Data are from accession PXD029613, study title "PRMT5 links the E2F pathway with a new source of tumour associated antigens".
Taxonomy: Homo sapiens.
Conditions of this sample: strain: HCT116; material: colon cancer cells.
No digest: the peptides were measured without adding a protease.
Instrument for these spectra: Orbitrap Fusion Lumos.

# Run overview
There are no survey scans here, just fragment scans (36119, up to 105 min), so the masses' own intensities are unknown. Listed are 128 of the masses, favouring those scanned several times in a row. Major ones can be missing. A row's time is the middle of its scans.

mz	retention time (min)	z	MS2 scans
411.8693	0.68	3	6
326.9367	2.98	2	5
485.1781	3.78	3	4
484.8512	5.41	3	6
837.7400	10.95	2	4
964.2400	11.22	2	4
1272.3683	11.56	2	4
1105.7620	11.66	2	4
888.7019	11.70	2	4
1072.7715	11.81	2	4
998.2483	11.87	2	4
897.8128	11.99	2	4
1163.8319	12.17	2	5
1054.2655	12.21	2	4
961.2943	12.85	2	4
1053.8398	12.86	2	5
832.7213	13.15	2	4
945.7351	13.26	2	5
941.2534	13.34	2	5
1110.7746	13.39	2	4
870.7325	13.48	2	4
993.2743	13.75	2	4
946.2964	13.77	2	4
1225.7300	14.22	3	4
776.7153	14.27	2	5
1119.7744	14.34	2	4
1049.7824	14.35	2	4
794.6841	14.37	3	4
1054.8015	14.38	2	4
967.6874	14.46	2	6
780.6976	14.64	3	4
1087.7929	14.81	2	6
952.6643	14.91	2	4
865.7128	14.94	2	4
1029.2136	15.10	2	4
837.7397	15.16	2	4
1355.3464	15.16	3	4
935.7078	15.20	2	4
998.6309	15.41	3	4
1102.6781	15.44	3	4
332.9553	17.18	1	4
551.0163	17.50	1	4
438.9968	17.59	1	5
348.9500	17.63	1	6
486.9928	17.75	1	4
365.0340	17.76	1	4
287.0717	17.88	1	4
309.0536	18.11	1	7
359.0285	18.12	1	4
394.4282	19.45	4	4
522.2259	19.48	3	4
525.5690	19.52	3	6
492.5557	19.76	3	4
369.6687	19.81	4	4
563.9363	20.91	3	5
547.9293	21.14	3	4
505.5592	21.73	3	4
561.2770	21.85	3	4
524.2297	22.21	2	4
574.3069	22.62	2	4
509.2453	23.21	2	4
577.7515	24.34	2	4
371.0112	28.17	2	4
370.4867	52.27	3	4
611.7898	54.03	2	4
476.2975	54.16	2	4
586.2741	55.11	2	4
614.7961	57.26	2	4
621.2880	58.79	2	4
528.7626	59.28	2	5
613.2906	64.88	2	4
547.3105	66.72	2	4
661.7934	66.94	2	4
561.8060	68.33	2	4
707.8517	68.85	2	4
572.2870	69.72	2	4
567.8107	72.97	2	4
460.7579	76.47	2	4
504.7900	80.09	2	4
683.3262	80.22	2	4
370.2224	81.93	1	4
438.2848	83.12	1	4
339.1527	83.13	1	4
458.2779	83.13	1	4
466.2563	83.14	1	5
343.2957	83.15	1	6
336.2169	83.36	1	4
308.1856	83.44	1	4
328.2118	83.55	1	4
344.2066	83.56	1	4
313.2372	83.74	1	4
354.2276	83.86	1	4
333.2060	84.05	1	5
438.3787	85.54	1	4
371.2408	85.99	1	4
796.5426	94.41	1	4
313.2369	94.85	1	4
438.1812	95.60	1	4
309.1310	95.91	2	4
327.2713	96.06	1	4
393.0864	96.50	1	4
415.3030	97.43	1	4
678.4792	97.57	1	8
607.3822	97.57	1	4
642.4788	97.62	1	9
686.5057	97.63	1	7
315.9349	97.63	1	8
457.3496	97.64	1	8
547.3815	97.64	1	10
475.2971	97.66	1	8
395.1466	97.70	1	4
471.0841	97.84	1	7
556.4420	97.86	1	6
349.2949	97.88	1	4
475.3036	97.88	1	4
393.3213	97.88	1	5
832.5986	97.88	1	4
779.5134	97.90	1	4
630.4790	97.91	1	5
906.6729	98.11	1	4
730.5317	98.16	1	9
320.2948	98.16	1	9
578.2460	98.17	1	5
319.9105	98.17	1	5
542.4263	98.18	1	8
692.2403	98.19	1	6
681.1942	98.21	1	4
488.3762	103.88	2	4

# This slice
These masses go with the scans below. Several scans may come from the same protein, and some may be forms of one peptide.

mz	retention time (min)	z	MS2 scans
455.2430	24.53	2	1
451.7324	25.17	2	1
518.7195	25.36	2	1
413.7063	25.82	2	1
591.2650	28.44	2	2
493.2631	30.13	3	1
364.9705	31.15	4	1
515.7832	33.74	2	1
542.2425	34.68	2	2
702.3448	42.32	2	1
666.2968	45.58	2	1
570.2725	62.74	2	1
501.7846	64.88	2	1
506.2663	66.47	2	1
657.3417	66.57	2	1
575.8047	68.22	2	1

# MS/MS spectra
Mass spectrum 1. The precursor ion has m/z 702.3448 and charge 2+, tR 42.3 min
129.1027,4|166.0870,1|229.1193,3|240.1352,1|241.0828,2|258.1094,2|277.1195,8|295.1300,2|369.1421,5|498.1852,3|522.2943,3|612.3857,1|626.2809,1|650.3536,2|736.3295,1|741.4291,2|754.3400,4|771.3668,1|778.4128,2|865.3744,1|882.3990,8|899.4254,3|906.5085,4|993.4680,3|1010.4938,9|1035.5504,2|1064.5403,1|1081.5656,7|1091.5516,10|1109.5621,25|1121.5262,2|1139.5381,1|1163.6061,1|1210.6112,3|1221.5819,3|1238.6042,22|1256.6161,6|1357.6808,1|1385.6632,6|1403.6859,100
Annotated peaks:
y1 +F 166.0870
y2 +E 295.1300
y4 +KV 522.2943
y5 +Q 650.3536
y6 +Q 778.4128
y7 +K 906.5085
y8 +E 1035.5504
y9 +Q 1163.6061
b2 +(pyro)-QE 241.0828
b3 +Q 369.1421
b4 +E 498.1852
b5 +K 626.2809
b6 +Q 754.3400
b7 +Q 882.3990
b8 +K 1010.4938
b9 +V 1109.5621
b10 +E 1238.6042
y2-H2O 277.1195
b6-H2O 736.3295
b7-NH3 865.3744
b8-NH3 993.4680
b9-H2O 1091.5516
b10-NH3 1221.5819
a9 1081.5656
a10 1210.6112
p 1403.6859
internal VE 229.1193
internal EQ 258.1094
Proposed peptide: (pyro)-QEQEKQQKVEF
Probability correct: 99%
Lower-ranked matches: none
From: Sperm-associated antigen 7 (SPAG7, O75391)

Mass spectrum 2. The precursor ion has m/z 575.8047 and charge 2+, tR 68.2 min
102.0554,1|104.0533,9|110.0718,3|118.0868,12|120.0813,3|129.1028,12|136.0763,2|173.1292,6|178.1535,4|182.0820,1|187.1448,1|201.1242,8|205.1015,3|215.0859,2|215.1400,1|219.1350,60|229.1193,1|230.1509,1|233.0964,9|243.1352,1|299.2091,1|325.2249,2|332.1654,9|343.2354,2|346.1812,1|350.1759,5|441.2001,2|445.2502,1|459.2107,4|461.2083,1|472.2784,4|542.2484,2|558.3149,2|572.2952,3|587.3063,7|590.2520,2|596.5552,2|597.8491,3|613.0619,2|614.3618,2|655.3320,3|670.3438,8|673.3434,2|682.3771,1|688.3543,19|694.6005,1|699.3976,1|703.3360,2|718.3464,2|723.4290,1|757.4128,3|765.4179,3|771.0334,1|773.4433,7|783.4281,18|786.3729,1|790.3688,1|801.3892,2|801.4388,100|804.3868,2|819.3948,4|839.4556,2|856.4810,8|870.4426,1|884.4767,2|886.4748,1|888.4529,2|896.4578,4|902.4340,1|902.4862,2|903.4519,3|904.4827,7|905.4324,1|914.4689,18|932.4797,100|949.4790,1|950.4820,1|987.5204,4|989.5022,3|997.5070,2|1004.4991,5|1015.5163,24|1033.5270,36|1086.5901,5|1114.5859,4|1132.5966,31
Annotated peaks:
y1 +V 118.0868
y2 +T 219.1350
y3 +M 350.1759
b2 +KT 230.1509
b3 +I 343.2354
b4 +E 472.2784
b5 +D 587.3063
b6 +T 688.3543
b7 +L 801.4388
b8 +M 932.4797
b9 +T 1033.5270
y2-H2O 201.1242
y3-H2O 332.1654
y4-H2O 445.2502
y7-H2O 790.3688
y8-H2O 903.4519
y9-H2O 1004.4991
b3-H2O 325.2249
b6-H2O 670.3438
b7-H2O 783.4281
b8-H2O 914.4689
b9-H2O 1015.5163
a7 773.4433
a8 904.4827
internal TI-CO 187.1448
internal MT-CO 205.1015
internal MT-H2O 215.0859
internal TI 215.1400
internal MT 233.0964
internal IE 243.1352
internal TLM 346.1812
internal TIED 459.2107
internal DTLM 461.2083
immonium E 102.0554
immonium M 104.0533
Proposed peptide: KTIEDTLMTV
Probability correct: 99%
Lower-ranked matches: none
From: Arfaptin-1 (ARFIP1, P53367)

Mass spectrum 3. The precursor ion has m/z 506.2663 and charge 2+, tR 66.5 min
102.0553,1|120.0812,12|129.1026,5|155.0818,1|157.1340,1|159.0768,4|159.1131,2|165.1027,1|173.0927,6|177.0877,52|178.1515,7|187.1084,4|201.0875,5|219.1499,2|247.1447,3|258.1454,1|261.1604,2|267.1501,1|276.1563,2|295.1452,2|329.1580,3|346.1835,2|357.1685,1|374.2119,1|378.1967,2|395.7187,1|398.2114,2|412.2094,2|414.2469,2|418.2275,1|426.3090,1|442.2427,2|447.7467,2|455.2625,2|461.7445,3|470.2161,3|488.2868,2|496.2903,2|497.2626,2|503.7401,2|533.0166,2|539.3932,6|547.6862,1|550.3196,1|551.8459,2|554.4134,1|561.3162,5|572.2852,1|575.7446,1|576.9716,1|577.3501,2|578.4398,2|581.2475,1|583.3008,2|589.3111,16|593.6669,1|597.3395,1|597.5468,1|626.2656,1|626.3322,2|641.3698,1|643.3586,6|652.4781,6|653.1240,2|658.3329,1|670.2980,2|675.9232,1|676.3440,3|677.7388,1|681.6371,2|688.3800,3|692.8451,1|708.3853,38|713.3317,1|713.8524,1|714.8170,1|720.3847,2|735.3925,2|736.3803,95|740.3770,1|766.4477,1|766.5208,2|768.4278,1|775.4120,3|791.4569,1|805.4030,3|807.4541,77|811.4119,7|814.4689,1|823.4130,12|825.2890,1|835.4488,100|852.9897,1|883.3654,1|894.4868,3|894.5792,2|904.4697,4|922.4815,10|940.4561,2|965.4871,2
Annotated peaks:
y2 +SA 177.0877
y3 +V 276.1563
b3 +GDR 329.1580
b4 +I 442.2427
b5 +F 589.3111
b6 +F 736.3803
b7 +V 835.4488
b7^2 418.2275
b8 +S 922.4815
b8^2 461.7445
y2-H2O 159.0768
y3-H2O 258.1454
b5-NH3 572.2852
b8-H2O 904.4697
a4 414.2469
a5 561.3162
a6 708.3853
a7 807.4541
a8 894.4868
p-H2O^2 497.2626
internal VS-CO 159.1131
internal VS 187.1084
internal FV-CO 219.1499
internal FV 247.1447
internal IF 261.1604
internal FF-CO 267.1501
internal FF 295.1452
immonium F 120.0812
Proposed peptide: GDRIFFVSA
Probability correct: 95%
Lower-ranked matches: none
From: Mitofusin-2 (MFN2, O95140)

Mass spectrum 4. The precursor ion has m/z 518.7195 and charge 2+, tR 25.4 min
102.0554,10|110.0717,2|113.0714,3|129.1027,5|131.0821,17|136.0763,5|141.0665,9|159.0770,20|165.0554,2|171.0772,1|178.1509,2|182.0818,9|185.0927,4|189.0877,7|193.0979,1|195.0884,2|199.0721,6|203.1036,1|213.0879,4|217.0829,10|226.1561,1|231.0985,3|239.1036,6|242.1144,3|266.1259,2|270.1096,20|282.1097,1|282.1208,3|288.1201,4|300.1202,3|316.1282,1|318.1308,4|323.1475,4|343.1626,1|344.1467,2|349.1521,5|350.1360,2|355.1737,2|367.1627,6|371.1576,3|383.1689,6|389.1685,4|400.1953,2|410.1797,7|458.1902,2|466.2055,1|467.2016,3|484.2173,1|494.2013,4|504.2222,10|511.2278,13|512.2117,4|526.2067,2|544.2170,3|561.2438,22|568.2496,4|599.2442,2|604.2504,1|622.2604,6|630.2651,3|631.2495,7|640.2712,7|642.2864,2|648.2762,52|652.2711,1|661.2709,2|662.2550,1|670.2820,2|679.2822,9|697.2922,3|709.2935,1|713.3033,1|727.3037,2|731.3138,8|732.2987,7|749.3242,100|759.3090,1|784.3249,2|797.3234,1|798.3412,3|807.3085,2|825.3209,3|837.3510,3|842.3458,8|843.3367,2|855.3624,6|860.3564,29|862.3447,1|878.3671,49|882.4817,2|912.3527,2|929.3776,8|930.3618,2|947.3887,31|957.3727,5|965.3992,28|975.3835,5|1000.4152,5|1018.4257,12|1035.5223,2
Annotated peaks:
y1 +Y 182.0818
y2 +G 239.1036
y3 +Q 367.1627
y4 +H 504.2222
y5 +G 561.2438
y6 +S 648.2762
y7 +T 749.3242
y8 +E 878.3671
y9 +S 965.3992
b2 +AS 159.0770
b3 +E 288.1201
b4 +T 389.1685
b7 +SGH 670.2820
b8 +Q 798.3412
b9 +G 855.3624
y3-H2O 349.1521
y3-NH3 350.1360
y5-NH3 544.2170
y6-H2O 630.2651
y6-NH3 631.2495
y6-NH3^2 316.1282
y7-H2O 731.3138
y7-NH3 732.2987
y8-H2O 860.3564
y9-H2O 947.3887
b2-H2O 141.0665
b3-H2O 270.1096
b4-H2O 371.1576
b5-H2O 458.1902
b7-H2O 652.2711
b9-H2O 837.3510
a2 131.0821
a7 642.2864
internal TS-H2O 171.0772
internal TS 189.0877
internal GH 195.0884
internal SE-H2O 199.0721
internal ET-CO 203.1036
internal ET-H2O 213.0879
internal SE 217.0829
internal ET 231.0985
internal HQ 266.1259
internal SGH 282.1208
internal SET-H2O 300.1202
internal SET 318.1308
internal GHQ 323.1475
internal TSGH 383.1689
internal SGHQ 410.1797
immonium E 102.0554
immonium H 110.0717
immonium Y 136.0763
Proposed peptide: ASETSGHQGY
Probability correct: 99%
Lower-ranked matches: none
From: Transcription factor 20 (TCF20, Q9UGU0)

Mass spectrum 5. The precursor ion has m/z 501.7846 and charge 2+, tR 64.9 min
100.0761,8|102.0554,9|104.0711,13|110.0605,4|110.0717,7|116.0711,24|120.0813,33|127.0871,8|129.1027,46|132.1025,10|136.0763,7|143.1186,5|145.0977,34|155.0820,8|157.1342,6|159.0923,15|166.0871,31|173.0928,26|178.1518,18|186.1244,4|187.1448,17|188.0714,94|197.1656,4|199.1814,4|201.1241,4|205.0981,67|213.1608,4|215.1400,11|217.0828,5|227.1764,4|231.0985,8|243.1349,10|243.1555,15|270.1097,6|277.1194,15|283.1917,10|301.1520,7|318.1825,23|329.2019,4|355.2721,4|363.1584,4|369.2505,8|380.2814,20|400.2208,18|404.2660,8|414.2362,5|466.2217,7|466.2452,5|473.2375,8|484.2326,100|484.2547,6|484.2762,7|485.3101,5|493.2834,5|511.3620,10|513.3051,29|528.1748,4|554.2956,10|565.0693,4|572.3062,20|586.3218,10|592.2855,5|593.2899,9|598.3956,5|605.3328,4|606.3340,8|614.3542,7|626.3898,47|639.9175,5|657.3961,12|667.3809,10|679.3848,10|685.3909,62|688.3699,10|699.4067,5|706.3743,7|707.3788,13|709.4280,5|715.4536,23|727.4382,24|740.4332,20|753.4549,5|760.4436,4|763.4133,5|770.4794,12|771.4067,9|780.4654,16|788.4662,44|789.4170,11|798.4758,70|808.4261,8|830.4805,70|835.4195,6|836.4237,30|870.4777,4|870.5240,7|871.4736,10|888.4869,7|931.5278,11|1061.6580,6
Annotated peaks:
y1 +W 205.0981
y2 +L 318.1825
y6 715.4536
y7 +D 830.4805
y8 +T 931.5278
b2 +AT 173.0928
b5 +DGK 473.2375
b6 +V 572.3062
b7 +L 685.3909
b8 +L 798.4758
b2-H2O 155.0820
b3-H2O 270.1097
b6-H2O 554.2956
b7-H2O 667.3809
b8-H2O 780.4654
a2 145.0977
a7 657.3961
a8 770.4794
internal DGK 301.1520
internal DGKV 400.2208
immonium W 159.0923
Proposed peptide: ATDGKVLLW
Probability correct: 99%
Lower-ranked matches: none
From: Cytoplasmic dynein 2 intermediate chain 2 (DYNC2I2, Q96EX3)

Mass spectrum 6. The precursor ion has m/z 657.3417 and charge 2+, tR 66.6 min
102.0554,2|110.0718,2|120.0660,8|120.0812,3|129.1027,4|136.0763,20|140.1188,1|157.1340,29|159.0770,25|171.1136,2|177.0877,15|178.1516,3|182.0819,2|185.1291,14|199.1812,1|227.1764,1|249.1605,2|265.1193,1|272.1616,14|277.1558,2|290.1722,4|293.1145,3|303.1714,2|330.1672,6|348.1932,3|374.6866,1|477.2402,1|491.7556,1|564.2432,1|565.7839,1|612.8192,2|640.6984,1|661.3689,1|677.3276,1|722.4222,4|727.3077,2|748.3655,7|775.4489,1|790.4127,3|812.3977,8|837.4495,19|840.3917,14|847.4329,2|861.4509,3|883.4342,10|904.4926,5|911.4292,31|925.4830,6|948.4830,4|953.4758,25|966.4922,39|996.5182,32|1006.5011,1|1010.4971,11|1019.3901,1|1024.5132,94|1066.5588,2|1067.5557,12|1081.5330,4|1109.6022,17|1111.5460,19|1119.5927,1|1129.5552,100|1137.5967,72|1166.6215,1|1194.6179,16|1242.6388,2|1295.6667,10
Annotated peaks:
y1 +T 120.0660
y2 +G 177.0877
y3 +L 290.1722
y6 +RYL 722.4222
y7 +D 837.4495
y8 +E 966.4922
y9 +Y 1129.5552
y10 +L 1242.6388
b2 +AL 185.1291
b3 +Y 348.1932
b4 +E 477.2402
b6 +DR 748.3655
b6^2 374.6866
b7 +Y 911.4292
b8 +L 1024.5132
b9 +L 1137.5967
b10 +G 1194.6179
y1-H2O 102.0554
y2-H2O 159.0770
y3-H2O 272.1616
y8-H2O 948.4830
y9-H2O 1111.5460
y10-H2O^2 612.8192
b8-H2O 1006.5011
b9-H2O 1119.5927
a2 157.1340
a7 883.4342
a8 996.5182
a9 1109.6022
a10 1166.6215
internal LG 171.1136
internal LL-CO 199.1812
internal LL 227.1764
internal LY-CO 249.1605
internal YE-CO 265.1193
internal LY 277.1558
internal YE 293.1145
internal YEDR 564.2432
immonium Y 136.0763
Proposed peptide: ALYEDRYLLGT
Probability correct: 99%
Lower-ranked matches: none
From: Argininosuccinate synthase (ASS1, P00966)

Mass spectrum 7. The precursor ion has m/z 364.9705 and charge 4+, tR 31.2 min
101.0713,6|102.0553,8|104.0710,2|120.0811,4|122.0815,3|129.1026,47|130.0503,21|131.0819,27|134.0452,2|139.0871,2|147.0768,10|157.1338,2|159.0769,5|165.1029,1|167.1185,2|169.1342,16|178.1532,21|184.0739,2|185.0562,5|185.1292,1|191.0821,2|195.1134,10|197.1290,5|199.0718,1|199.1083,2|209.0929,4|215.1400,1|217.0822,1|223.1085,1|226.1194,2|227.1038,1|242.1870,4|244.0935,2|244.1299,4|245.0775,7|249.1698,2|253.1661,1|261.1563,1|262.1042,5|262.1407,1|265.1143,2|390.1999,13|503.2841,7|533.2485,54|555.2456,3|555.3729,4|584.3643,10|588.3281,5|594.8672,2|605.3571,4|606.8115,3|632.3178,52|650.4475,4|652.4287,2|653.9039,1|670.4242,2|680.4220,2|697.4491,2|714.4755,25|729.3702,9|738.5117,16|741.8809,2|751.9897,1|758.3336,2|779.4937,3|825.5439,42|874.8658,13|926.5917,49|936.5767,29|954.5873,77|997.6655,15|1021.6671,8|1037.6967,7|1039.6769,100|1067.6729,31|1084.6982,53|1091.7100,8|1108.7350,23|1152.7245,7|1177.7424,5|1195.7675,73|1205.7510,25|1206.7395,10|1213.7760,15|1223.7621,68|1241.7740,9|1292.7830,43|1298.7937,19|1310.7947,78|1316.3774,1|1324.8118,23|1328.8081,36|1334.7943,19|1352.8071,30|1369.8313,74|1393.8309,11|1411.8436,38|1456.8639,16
Annotated peaks:
y1 +Q 147.0768
y2 +D 262.1042
y3 +K 390.1999
y4 +L 503.2841
y10 1298.7937
y11 +A 1369.8313
b2 +SA 159.0769
b5 +IRR 584.3643
b6 +L 697.4491
b7 +K 825.5439
b8 +E 954.5873
b9 +L 1067.6729
b10 +K 1195.7675
b11 +D 1310.7947
y1-NH3 130.0503
y2-H2O 244.0935
y2-NH3 245.0775
y11-NH3 1352.8071
b6-NH3 680.4220
b8-H2O 936.5767
b11-H2O 1292.7830
a2 131.0819
a8 926.5917
a9 1039.6769
p 1456.8639
internal AI-CO 157.1338
internal AI 185.1292
internal LK 242.1870
internal KD 244.1299
immonium Q 101.0713
immonium E 102.0553
Proposed peptide: SAIRRLKELKDQ
Probability correct: 99%
Lower-ranked matches: none
From: Large ribosomal subunit protein eL43 (RPL37A, P61513) (or a close relative)

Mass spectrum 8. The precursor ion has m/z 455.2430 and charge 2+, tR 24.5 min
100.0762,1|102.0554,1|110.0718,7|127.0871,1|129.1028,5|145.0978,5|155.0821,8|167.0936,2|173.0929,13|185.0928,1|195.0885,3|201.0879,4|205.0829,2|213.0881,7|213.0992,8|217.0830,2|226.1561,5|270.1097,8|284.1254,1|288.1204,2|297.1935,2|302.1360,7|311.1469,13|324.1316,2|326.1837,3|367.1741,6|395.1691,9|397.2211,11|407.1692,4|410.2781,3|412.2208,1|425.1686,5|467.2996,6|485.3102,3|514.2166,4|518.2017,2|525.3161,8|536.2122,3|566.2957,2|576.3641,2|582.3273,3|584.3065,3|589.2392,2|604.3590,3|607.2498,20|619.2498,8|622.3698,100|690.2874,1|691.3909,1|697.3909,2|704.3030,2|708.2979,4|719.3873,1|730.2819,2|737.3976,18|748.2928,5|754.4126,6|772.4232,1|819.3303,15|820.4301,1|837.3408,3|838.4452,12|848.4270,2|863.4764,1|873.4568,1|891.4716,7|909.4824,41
Annotated peaks:
y2 +GH 213.0992
y3 +I 326.1837
y4 +A 397.2211
y5 +K 525.3161
y6 +P 622.3698
y7 +D 737.3976
y8 +T 838.4452
b2 +AT 173.0929
b3 +D 288.1204
b6 +PKA 584.3065
b7 +I 697.3909
b8 +G 754.4126
y2-H2O 195.0885
y7-H2O 719.3873
y8-H2O 820.4301
b2-H2O 155.0821
b3-H2O 270.1097
b6-H2O 566.2957
a2 145.0978
p 909.4824
internal DP-CO 185.0928
internal DP 213.0881
internal TD 217.0830
internal PK 226.1561
internal PKA 297.1935
internal PKAI 410.2781
internal DPKA 412.2208
internal PKAIG 467.2996
immonium H 110.0718
Proposed peptide: ATDPKAIGH
Probability correct: 99%
Lower-ranked matches: none
From: V-type proton ATPase 21 kDa proteolipid subunit c'' (ATP6V0B, Q99437)
Probably co-isolated: AEGHPDPDA [z=2] - b2 201.0879, y2 205.0829, y3 302.1360, b4 395.1691, y5 514.2166, b6 607.2498, b7 704.3030, y7 708.2979, b8 819.3303, y8 837.3408

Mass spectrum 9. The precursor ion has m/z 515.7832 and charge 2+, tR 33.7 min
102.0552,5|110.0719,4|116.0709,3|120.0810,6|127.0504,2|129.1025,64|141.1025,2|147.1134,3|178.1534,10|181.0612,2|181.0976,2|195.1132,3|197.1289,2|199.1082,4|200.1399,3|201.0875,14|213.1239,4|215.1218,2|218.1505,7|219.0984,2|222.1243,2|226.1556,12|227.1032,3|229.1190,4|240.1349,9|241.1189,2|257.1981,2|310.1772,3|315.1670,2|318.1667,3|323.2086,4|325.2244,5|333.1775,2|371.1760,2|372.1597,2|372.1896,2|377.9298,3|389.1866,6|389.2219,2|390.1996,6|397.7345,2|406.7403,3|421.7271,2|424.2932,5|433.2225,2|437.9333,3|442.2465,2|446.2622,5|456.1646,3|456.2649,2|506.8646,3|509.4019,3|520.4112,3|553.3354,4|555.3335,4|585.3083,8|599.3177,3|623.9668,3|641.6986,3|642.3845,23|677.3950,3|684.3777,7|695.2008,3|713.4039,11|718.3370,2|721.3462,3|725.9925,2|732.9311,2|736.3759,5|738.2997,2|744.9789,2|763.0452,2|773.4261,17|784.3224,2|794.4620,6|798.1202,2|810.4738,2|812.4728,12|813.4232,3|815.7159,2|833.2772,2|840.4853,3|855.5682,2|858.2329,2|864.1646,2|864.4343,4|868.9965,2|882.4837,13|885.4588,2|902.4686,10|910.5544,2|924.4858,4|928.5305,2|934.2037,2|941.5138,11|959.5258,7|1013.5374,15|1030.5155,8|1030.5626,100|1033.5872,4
Annotated peaks:
y2 +EA 219.0984
y3 +V 318.1667
y4 +K 446.2622
y6 +PV 642.3845
y7 +M 773.4261
y8 +E 902.4686
b3 +KEM 389.1866
b5 +PV 585.3083
b6 +K 713.4039
b7 +V 812.4728
b7^2 406.7403
b8 +E 941.5138
y2-H2O 201.0875
y4-NH3^2 215.1218
b2-H2O 240.1349
b2-NH3 241.1189
b3-H2O 371.1760
b3-NH3 372.1597
b7-H2O 794.4620
b7-H2O^2 397.7345
b8-NH3 924.4858
p 1030.5626
internal PVK 325.2244
internal PVKV 424.2932
internal MPVK 456.2649
internal PVKVE 553.3354
immonium E 102.0552
Proposed peptide: KEMPVKVEA
Probability correct: 99%
Lower-ranked matches: none
From: Importin-8 (IPO8, O15397)

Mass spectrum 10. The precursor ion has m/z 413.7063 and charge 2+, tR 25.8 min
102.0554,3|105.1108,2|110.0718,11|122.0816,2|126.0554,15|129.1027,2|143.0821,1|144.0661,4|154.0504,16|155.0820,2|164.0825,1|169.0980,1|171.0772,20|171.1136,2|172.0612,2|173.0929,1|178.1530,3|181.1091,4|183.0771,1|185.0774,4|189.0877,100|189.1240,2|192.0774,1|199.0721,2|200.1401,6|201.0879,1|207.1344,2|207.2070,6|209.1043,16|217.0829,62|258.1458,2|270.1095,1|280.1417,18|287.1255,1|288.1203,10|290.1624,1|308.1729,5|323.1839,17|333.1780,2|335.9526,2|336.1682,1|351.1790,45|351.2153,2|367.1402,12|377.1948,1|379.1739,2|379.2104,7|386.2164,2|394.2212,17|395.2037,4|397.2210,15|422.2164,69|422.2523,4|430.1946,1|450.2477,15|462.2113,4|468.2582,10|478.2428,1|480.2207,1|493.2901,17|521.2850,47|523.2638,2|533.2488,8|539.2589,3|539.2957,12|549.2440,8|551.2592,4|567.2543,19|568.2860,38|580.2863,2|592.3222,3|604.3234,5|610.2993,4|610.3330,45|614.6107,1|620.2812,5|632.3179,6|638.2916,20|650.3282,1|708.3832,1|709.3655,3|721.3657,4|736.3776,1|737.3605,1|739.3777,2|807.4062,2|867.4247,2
Annotated peaks:
y2 +VA 189.1240
y4 +HA 397.2210
y5 +A 468.2582
y6 +A 539.2957
y7 +A 610.3330
y8 +E 739.3777
b2 +SE 217.0829
b3 +A 288.1203
b5 +AA 430.1946
b6 +H 567.2543
b7 +A 638.2916
b8 +V 737.3605
y2-H2O 171.1136
y4-H2O 379.2104
y8-H2O 721.3657
b2-H2O 199.0721
b3-H2O 270.1095
b6-H2O 549.2440
b7-H2O 620.2812
a2 189.0877
a6 539.2589
a7 610.2993
a8 709.3655
internal AAH 280.1417
internal HAV 308.1729
internal AAAH 351.1790
immonium E 102.0554
immonium H 110.0718
Proposed peptide: SEAAAHAVA
Probability correct: 99%
Lower-ranked matches: none
From: Nuclear respiratory factor 1 (NRF1, Q16656)

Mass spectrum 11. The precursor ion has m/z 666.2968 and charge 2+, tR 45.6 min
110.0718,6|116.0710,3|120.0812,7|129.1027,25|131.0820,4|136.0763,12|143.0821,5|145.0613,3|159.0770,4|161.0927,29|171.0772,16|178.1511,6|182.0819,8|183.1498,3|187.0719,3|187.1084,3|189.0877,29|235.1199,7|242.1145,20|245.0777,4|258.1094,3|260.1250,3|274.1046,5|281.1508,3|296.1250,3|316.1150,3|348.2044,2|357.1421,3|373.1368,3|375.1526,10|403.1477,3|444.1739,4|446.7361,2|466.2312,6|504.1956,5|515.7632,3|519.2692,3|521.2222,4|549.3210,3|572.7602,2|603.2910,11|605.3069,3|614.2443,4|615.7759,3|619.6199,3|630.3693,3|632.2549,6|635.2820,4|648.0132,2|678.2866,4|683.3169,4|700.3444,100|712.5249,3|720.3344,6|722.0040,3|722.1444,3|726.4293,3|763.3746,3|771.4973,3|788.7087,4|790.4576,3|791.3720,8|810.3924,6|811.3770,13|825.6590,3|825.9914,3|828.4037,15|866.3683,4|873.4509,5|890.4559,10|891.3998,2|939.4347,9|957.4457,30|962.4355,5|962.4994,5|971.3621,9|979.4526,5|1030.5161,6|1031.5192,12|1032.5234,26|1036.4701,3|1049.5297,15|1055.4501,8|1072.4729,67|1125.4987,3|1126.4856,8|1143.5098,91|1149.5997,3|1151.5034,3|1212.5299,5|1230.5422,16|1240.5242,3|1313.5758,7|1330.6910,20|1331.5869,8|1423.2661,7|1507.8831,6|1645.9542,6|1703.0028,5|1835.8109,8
Annotated peaks:
y1 +Y 182.0819
y2 +N 296.1250
y4 +IG 466.2312
y5 +H 603.2910
y6 +P 700.3444
y7 +Q 828.4037
y8 +E 957.4457
y9 +D 1072.4729
y10 +A 1143.5098
y11 +S 1230.5422
y11^2 615.7759
b2 +TS 189.0877
b3 +A 260.1250
b4 +D 375.1526
b5 +E 504.1956
b6 +Q 632.2549
b8 +PH 866.3683
b9 +I 979.4526
b10 +G 1036.4701
y6-NH3 683.3169
y7-NH3 811.3770
y8-H2O 939.4347
y9-NH3 1055.4501
y10-H2O 1125.4987
y10-NH3 1126.4856
y11-H2O 1212.5299
b2-H2O 171.0772
b3-H2O 242.1145
b4-H2O 357.1421
b6-H2O 614.2443
a2 161.0927
p 1331.5869
internal SA-CO 131.0820
internal SA 159.0770
internal AD 187.0719
internal PH 235.1199
internal DE 245.0777
internal EQ 258.1094
internal SAD 274.1046
internal ADE 316.1150
internal PHI 348.2044
internal DEQ 373.1368
internal SADE 403.1477
internal ADEQ 444.1739
internal PHIGN 519.2692
immonium H 110.0718
immonium Y 136.0763
Proposed peptide: TSADEQPHIGNY
Probability correct: 99%
Lower-ranked matches: none
From: Serine/threonine-protein kinase MARK2 (MARK2, Q7KZI7)

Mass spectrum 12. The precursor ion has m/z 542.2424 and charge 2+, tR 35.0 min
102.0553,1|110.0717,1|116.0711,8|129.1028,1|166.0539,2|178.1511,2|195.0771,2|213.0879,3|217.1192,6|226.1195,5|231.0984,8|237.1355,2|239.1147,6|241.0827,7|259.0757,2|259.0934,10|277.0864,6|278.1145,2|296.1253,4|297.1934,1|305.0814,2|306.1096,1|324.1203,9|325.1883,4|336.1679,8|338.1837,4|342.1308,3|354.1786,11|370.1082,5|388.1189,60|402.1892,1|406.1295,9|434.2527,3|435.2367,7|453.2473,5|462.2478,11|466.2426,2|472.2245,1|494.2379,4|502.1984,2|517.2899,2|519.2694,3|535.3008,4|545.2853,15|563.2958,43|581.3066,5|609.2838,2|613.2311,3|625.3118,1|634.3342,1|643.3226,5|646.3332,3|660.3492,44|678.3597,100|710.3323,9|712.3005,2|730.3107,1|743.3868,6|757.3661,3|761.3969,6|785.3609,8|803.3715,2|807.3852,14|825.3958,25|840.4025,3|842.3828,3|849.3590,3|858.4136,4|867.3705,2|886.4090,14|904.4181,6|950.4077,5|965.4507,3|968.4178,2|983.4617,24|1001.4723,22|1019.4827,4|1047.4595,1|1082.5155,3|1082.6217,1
Annotated peaks:
y1 +P 116.0711
y2 +T 217.1192
y3 +H 354.1786
y4 +V 453.2473
y5 +Q 581.3066
y6 +P 678.3597
y7 +M(ox) 825.3958
b2 +EE 259.0934
b3 +M(ox) 406.1295
b6 +PQV 730.3107
b7 +H 867.3705
b8 +T 968.4178
y3-H2O 336.1679
y4-H2O 435.2367
y5-H2O 563.2958
y6-H2O 660.3492
y7-CH4SO 761.3969
y7-H2O 807.3852
b2-H2O 241.0827
b3-CH4SO 342.1308
b3-H2O 388.1189
b5-H2O 613.2311
b6-H2O 712.3005
b7-CH4SO 803.3715
b7-H2O 849.3590
b8-CH4SO 904.4181
b8-H2O 950.4077
a1 102.0553
a2 231.0984
internal PQ 226.1195
internal VH 237.1355
internal HT 239.1147
internal EM(ox)-H2O 259.0757
internal EM(ox) 277.0864
internal PQV 325.1883
internal VHT 338.1837
internal PQVH 462.2478
internal QVHT 466.2426
internal M(ox)PQV 472.2245
internal EM(ox)PQ 502.1984
immonium H 110.0717
Proposed peptide: EEM(ox)PQVHTP
Probability correct: 99%
Lower-ranked matches: none
From: DNA replication licensing factor MCM3 (MCM3, P25205)

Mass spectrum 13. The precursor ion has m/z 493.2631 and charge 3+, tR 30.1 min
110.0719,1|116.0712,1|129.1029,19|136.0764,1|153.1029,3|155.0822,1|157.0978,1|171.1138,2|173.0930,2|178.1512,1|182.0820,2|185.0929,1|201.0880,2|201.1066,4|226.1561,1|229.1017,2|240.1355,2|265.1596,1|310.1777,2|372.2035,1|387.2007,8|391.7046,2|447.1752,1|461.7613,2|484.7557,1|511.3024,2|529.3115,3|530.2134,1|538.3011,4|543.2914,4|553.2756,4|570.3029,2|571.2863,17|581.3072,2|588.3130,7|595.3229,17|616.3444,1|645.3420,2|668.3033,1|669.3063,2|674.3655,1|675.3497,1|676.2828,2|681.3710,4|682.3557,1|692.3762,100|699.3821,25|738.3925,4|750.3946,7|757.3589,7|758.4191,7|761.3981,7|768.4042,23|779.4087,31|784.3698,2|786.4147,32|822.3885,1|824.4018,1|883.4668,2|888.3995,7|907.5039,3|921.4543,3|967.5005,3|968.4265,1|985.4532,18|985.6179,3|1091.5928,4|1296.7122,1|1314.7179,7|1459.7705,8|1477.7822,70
Annotated peaks:
y1 +Y 182.0820
y4 +SLR 538.3011
y5 +G 595.3229
y6 +P 692.3762
y7 +S 779.4087
y8 +K 907.5039
y10 +PS 1091.5928
b3 +RTE 387.2007
b5 +PS 571.2863
b6 +K 699.3821
b7 +S 786.4147
b8 +P 883.4668
b12 1296.7122
y6-H2O 674.3655
y6-NH3 675.3497
y7-H2O 761.3981
b5-H2O 553.2756
b6-H2O 681.3710
b6-NH3 682.3557
b7-H2O 768.4042
a5 543.2914
a7 758.4191
p 1477.7822
internal PG 155.0822
internal PS-CO 157.0978
internal PS 185.0929
internal PGSLR 511.3024
immonium Y 136.0764
Proposed peptide: RTEPSKSPGSLRY
Probability correct: 99%
Lower-ranked matches: none
From: Transcription factor 20 (TCF20, Q9UGU0)

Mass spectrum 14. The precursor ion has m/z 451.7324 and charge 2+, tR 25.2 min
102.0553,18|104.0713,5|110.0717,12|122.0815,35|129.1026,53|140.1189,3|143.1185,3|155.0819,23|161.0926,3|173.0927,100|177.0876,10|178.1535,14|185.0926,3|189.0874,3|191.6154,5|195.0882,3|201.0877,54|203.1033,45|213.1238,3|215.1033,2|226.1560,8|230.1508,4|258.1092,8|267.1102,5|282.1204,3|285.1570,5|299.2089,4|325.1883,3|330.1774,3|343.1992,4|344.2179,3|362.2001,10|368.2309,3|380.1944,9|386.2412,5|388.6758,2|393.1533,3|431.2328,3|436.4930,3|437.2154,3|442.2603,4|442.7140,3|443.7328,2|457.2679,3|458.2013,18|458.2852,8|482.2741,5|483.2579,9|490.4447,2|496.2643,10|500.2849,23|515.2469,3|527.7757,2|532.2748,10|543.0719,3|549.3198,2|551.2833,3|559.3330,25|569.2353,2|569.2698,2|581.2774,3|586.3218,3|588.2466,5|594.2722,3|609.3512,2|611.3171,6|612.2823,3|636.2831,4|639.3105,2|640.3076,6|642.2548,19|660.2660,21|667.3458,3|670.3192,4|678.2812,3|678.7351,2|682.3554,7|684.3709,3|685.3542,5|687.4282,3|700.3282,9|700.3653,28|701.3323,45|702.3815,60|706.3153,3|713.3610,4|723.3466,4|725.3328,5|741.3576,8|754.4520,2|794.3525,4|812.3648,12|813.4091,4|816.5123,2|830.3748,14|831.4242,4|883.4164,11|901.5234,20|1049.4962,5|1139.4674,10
Annotated peaks:
y2 +PS 203.1033
y5 +KSN 532.2748
y7 +GI 702.3815
y8 +E 831.4242
b2 +AE 201.0877
b3 +G 258.1092
b6 +IKS 586.3218
b7 +N 700.3653
y2-H2O 185.0926
y5-NH3 515.2469
y7-H2O 684.3709
y7-NH3 685.3542
y8-H2O 813.4091
b7-H2O 682.3554
a2 173.0927
internal GIK 299.2089
internal KSN 330.1774
internal GIKS 386.2412
immonium E 102.0553
Proposed peptide: AEGIKSNPS
Probability correct: 99%
Lower-ranked matches: none
From: Aryl hydrocarbon receptor (AHR, P35869)

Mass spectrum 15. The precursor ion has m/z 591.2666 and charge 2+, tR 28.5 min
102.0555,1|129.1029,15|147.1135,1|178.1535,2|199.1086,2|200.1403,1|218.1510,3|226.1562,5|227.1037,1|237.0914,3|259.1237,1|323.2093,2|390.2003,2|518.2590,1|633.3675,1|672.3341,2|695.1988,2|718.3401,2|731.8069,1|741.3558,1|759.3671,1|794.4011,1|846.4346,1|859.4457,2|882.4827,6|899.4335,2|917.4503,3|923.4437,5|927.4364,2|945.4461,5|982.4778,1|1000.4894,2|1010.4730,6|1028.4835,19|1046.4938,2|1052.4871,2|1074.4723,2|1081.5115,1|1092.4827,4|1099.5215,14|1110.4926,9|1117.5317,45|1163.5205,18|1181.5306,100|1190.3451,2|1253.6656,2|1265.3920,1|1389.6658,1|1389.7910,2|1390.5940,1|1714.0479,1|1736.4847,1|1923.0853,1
Annotated peaks:
y2 +M(ox)A 237.0914
y6 794.4011
y7 +E 923.4437
y8 +E 1052.4871
b5 672.3341
b6 +S 759.3671
b7 +W 945.4461
b8 +M(ox) 1092.4827
y7-CH4SO 859.4457
b6-H2O 741.3558
b7-H2O 927.4364
b8-CH4SO 1028.4835
b8-H2O 1074.4723
a1 102.0555
a7 917.4503
p 1181.5306
Proposed peptide: EEERKSWM(ox)A
Probability correct: 90%
Lower-ranked matches: none
From: SH3 domain-binding protein 2 (SH3BP2, P78314)

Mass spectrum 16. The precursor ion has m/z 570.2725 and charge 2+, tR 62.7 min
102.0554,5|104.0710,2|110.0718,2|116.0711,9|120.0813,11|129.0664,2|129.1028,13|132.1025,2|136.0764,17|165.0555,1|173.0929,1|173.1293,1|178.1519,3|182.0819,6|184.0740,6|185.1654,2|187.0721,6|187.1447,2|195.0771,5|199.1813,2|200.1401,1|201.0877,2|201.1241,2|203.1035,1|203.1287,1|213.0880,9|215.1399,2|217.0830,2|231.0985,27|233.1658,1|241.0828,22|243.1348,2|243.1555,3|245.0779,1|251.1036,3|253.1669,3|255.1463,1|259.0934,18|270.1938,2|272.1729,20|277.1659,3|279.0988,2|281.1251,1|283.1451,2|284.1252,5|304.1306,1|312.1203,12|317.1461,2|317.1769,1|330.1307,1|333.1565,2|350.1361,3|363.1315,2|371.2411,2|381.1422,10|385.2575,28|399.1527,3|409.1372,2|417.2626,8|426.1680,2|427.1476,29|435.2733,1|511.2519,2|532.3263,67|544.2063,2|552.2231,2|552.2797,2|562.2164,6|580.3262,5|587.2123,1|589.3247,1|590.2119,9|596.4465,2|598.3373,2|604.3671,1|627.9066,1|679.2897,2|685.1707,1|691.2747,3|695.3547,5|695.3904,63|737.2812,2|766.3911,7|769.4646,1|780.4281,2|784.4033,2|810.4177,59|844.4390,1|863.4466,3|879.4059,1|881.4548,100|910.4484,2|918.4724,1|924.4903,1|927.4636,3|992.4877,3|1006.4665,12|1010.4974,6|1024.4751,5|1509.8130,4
Annotated peaks:
y1 +P 116.0711
y2 +R 272.1729
y3 +L 385.2575
y4 +F 532.3263
y5 +Y 695.3904
y6 +D 810.4177
y7 +A 881.4548
y8 +E 1010.4974
b2 +EE 259.0934
b3 +A 330.1307
b8 1024.4751
y2-NH3 255.1463
y7-H2O 863.4466
y8-H2O 992.4877
b2-H2O 241.0828
b3-H2O 312.1203
b4-H2O 427.1476
b5-H2O 590.2119
b6-H2O 737.2812
b8-H2O 1006.4665
a1 102.0554
a2 231.0985
internal EA-CO 173.0929
internal AD 187.0721
internal EA 201.0877
internal DY-CO 251.1036
internal LR 270.1938
internal DY 279.0988
internal ADY 350.1361
internal FLR 417.2626
internal DYF 426.1680
internal YFLR 580.3262
immonium F 120.0813
immonium Y 136.0764
Proposed peptide: EEADYFLRP
Probability correct: 99%
Lower-ranked matches: none
From: A disintegrin and metalloproteinase with thrombospondin motifs 16 (ADAMTS16, Q8TE57)

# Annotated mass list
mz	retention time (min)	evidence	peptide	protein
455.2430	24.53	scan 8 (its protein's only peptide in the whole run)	ATDPKAIGH	ATP6V0B (rests on one peptide)
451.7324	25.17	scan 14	AEGIKSNPS	AHR
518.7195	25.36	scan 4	ASETSGHQGY	TCF20
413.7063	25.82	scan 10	SEAAAHAVA	NRF1
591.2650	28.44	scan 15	EEERKSWM(ox)A	SH3BP2
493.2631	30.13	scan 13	RTEPSKSPGSLRY	TCF20
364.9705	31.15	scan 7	SAIRRLKELKDQ	RPL37A (or a close relative)
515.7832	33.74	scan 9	KEMPVKVEA	IPO8
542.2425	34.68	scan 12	EEM(ox)PQVHTP	MCM3
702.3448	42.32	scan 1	(pyro)-QEQEKQQKVEF	SPAG7
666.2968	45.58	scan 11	TSADEQPHIGNY	MARK2
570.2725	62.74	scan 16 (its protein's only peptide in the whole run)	EEADYFLRP	ADAMTS16 (rests on one peptide)
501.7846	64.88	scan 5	ATDGKVLLW	DYNC2I2
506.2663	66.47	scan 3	GDRIFFVSA	MFN2
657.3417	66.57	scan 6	ALYEDRYLLGT	ASS1
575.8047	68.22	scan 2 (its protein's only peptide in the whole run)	KTIEDTLMTV	ARFIP1 (rests on one peptide)

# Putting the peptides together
- Scans 4 and 13: 2 peptides of Transcription factor 20 (TCF20, Q9UGU0). These scans cover residues 70-79 and 695-707 of its 1960 residues.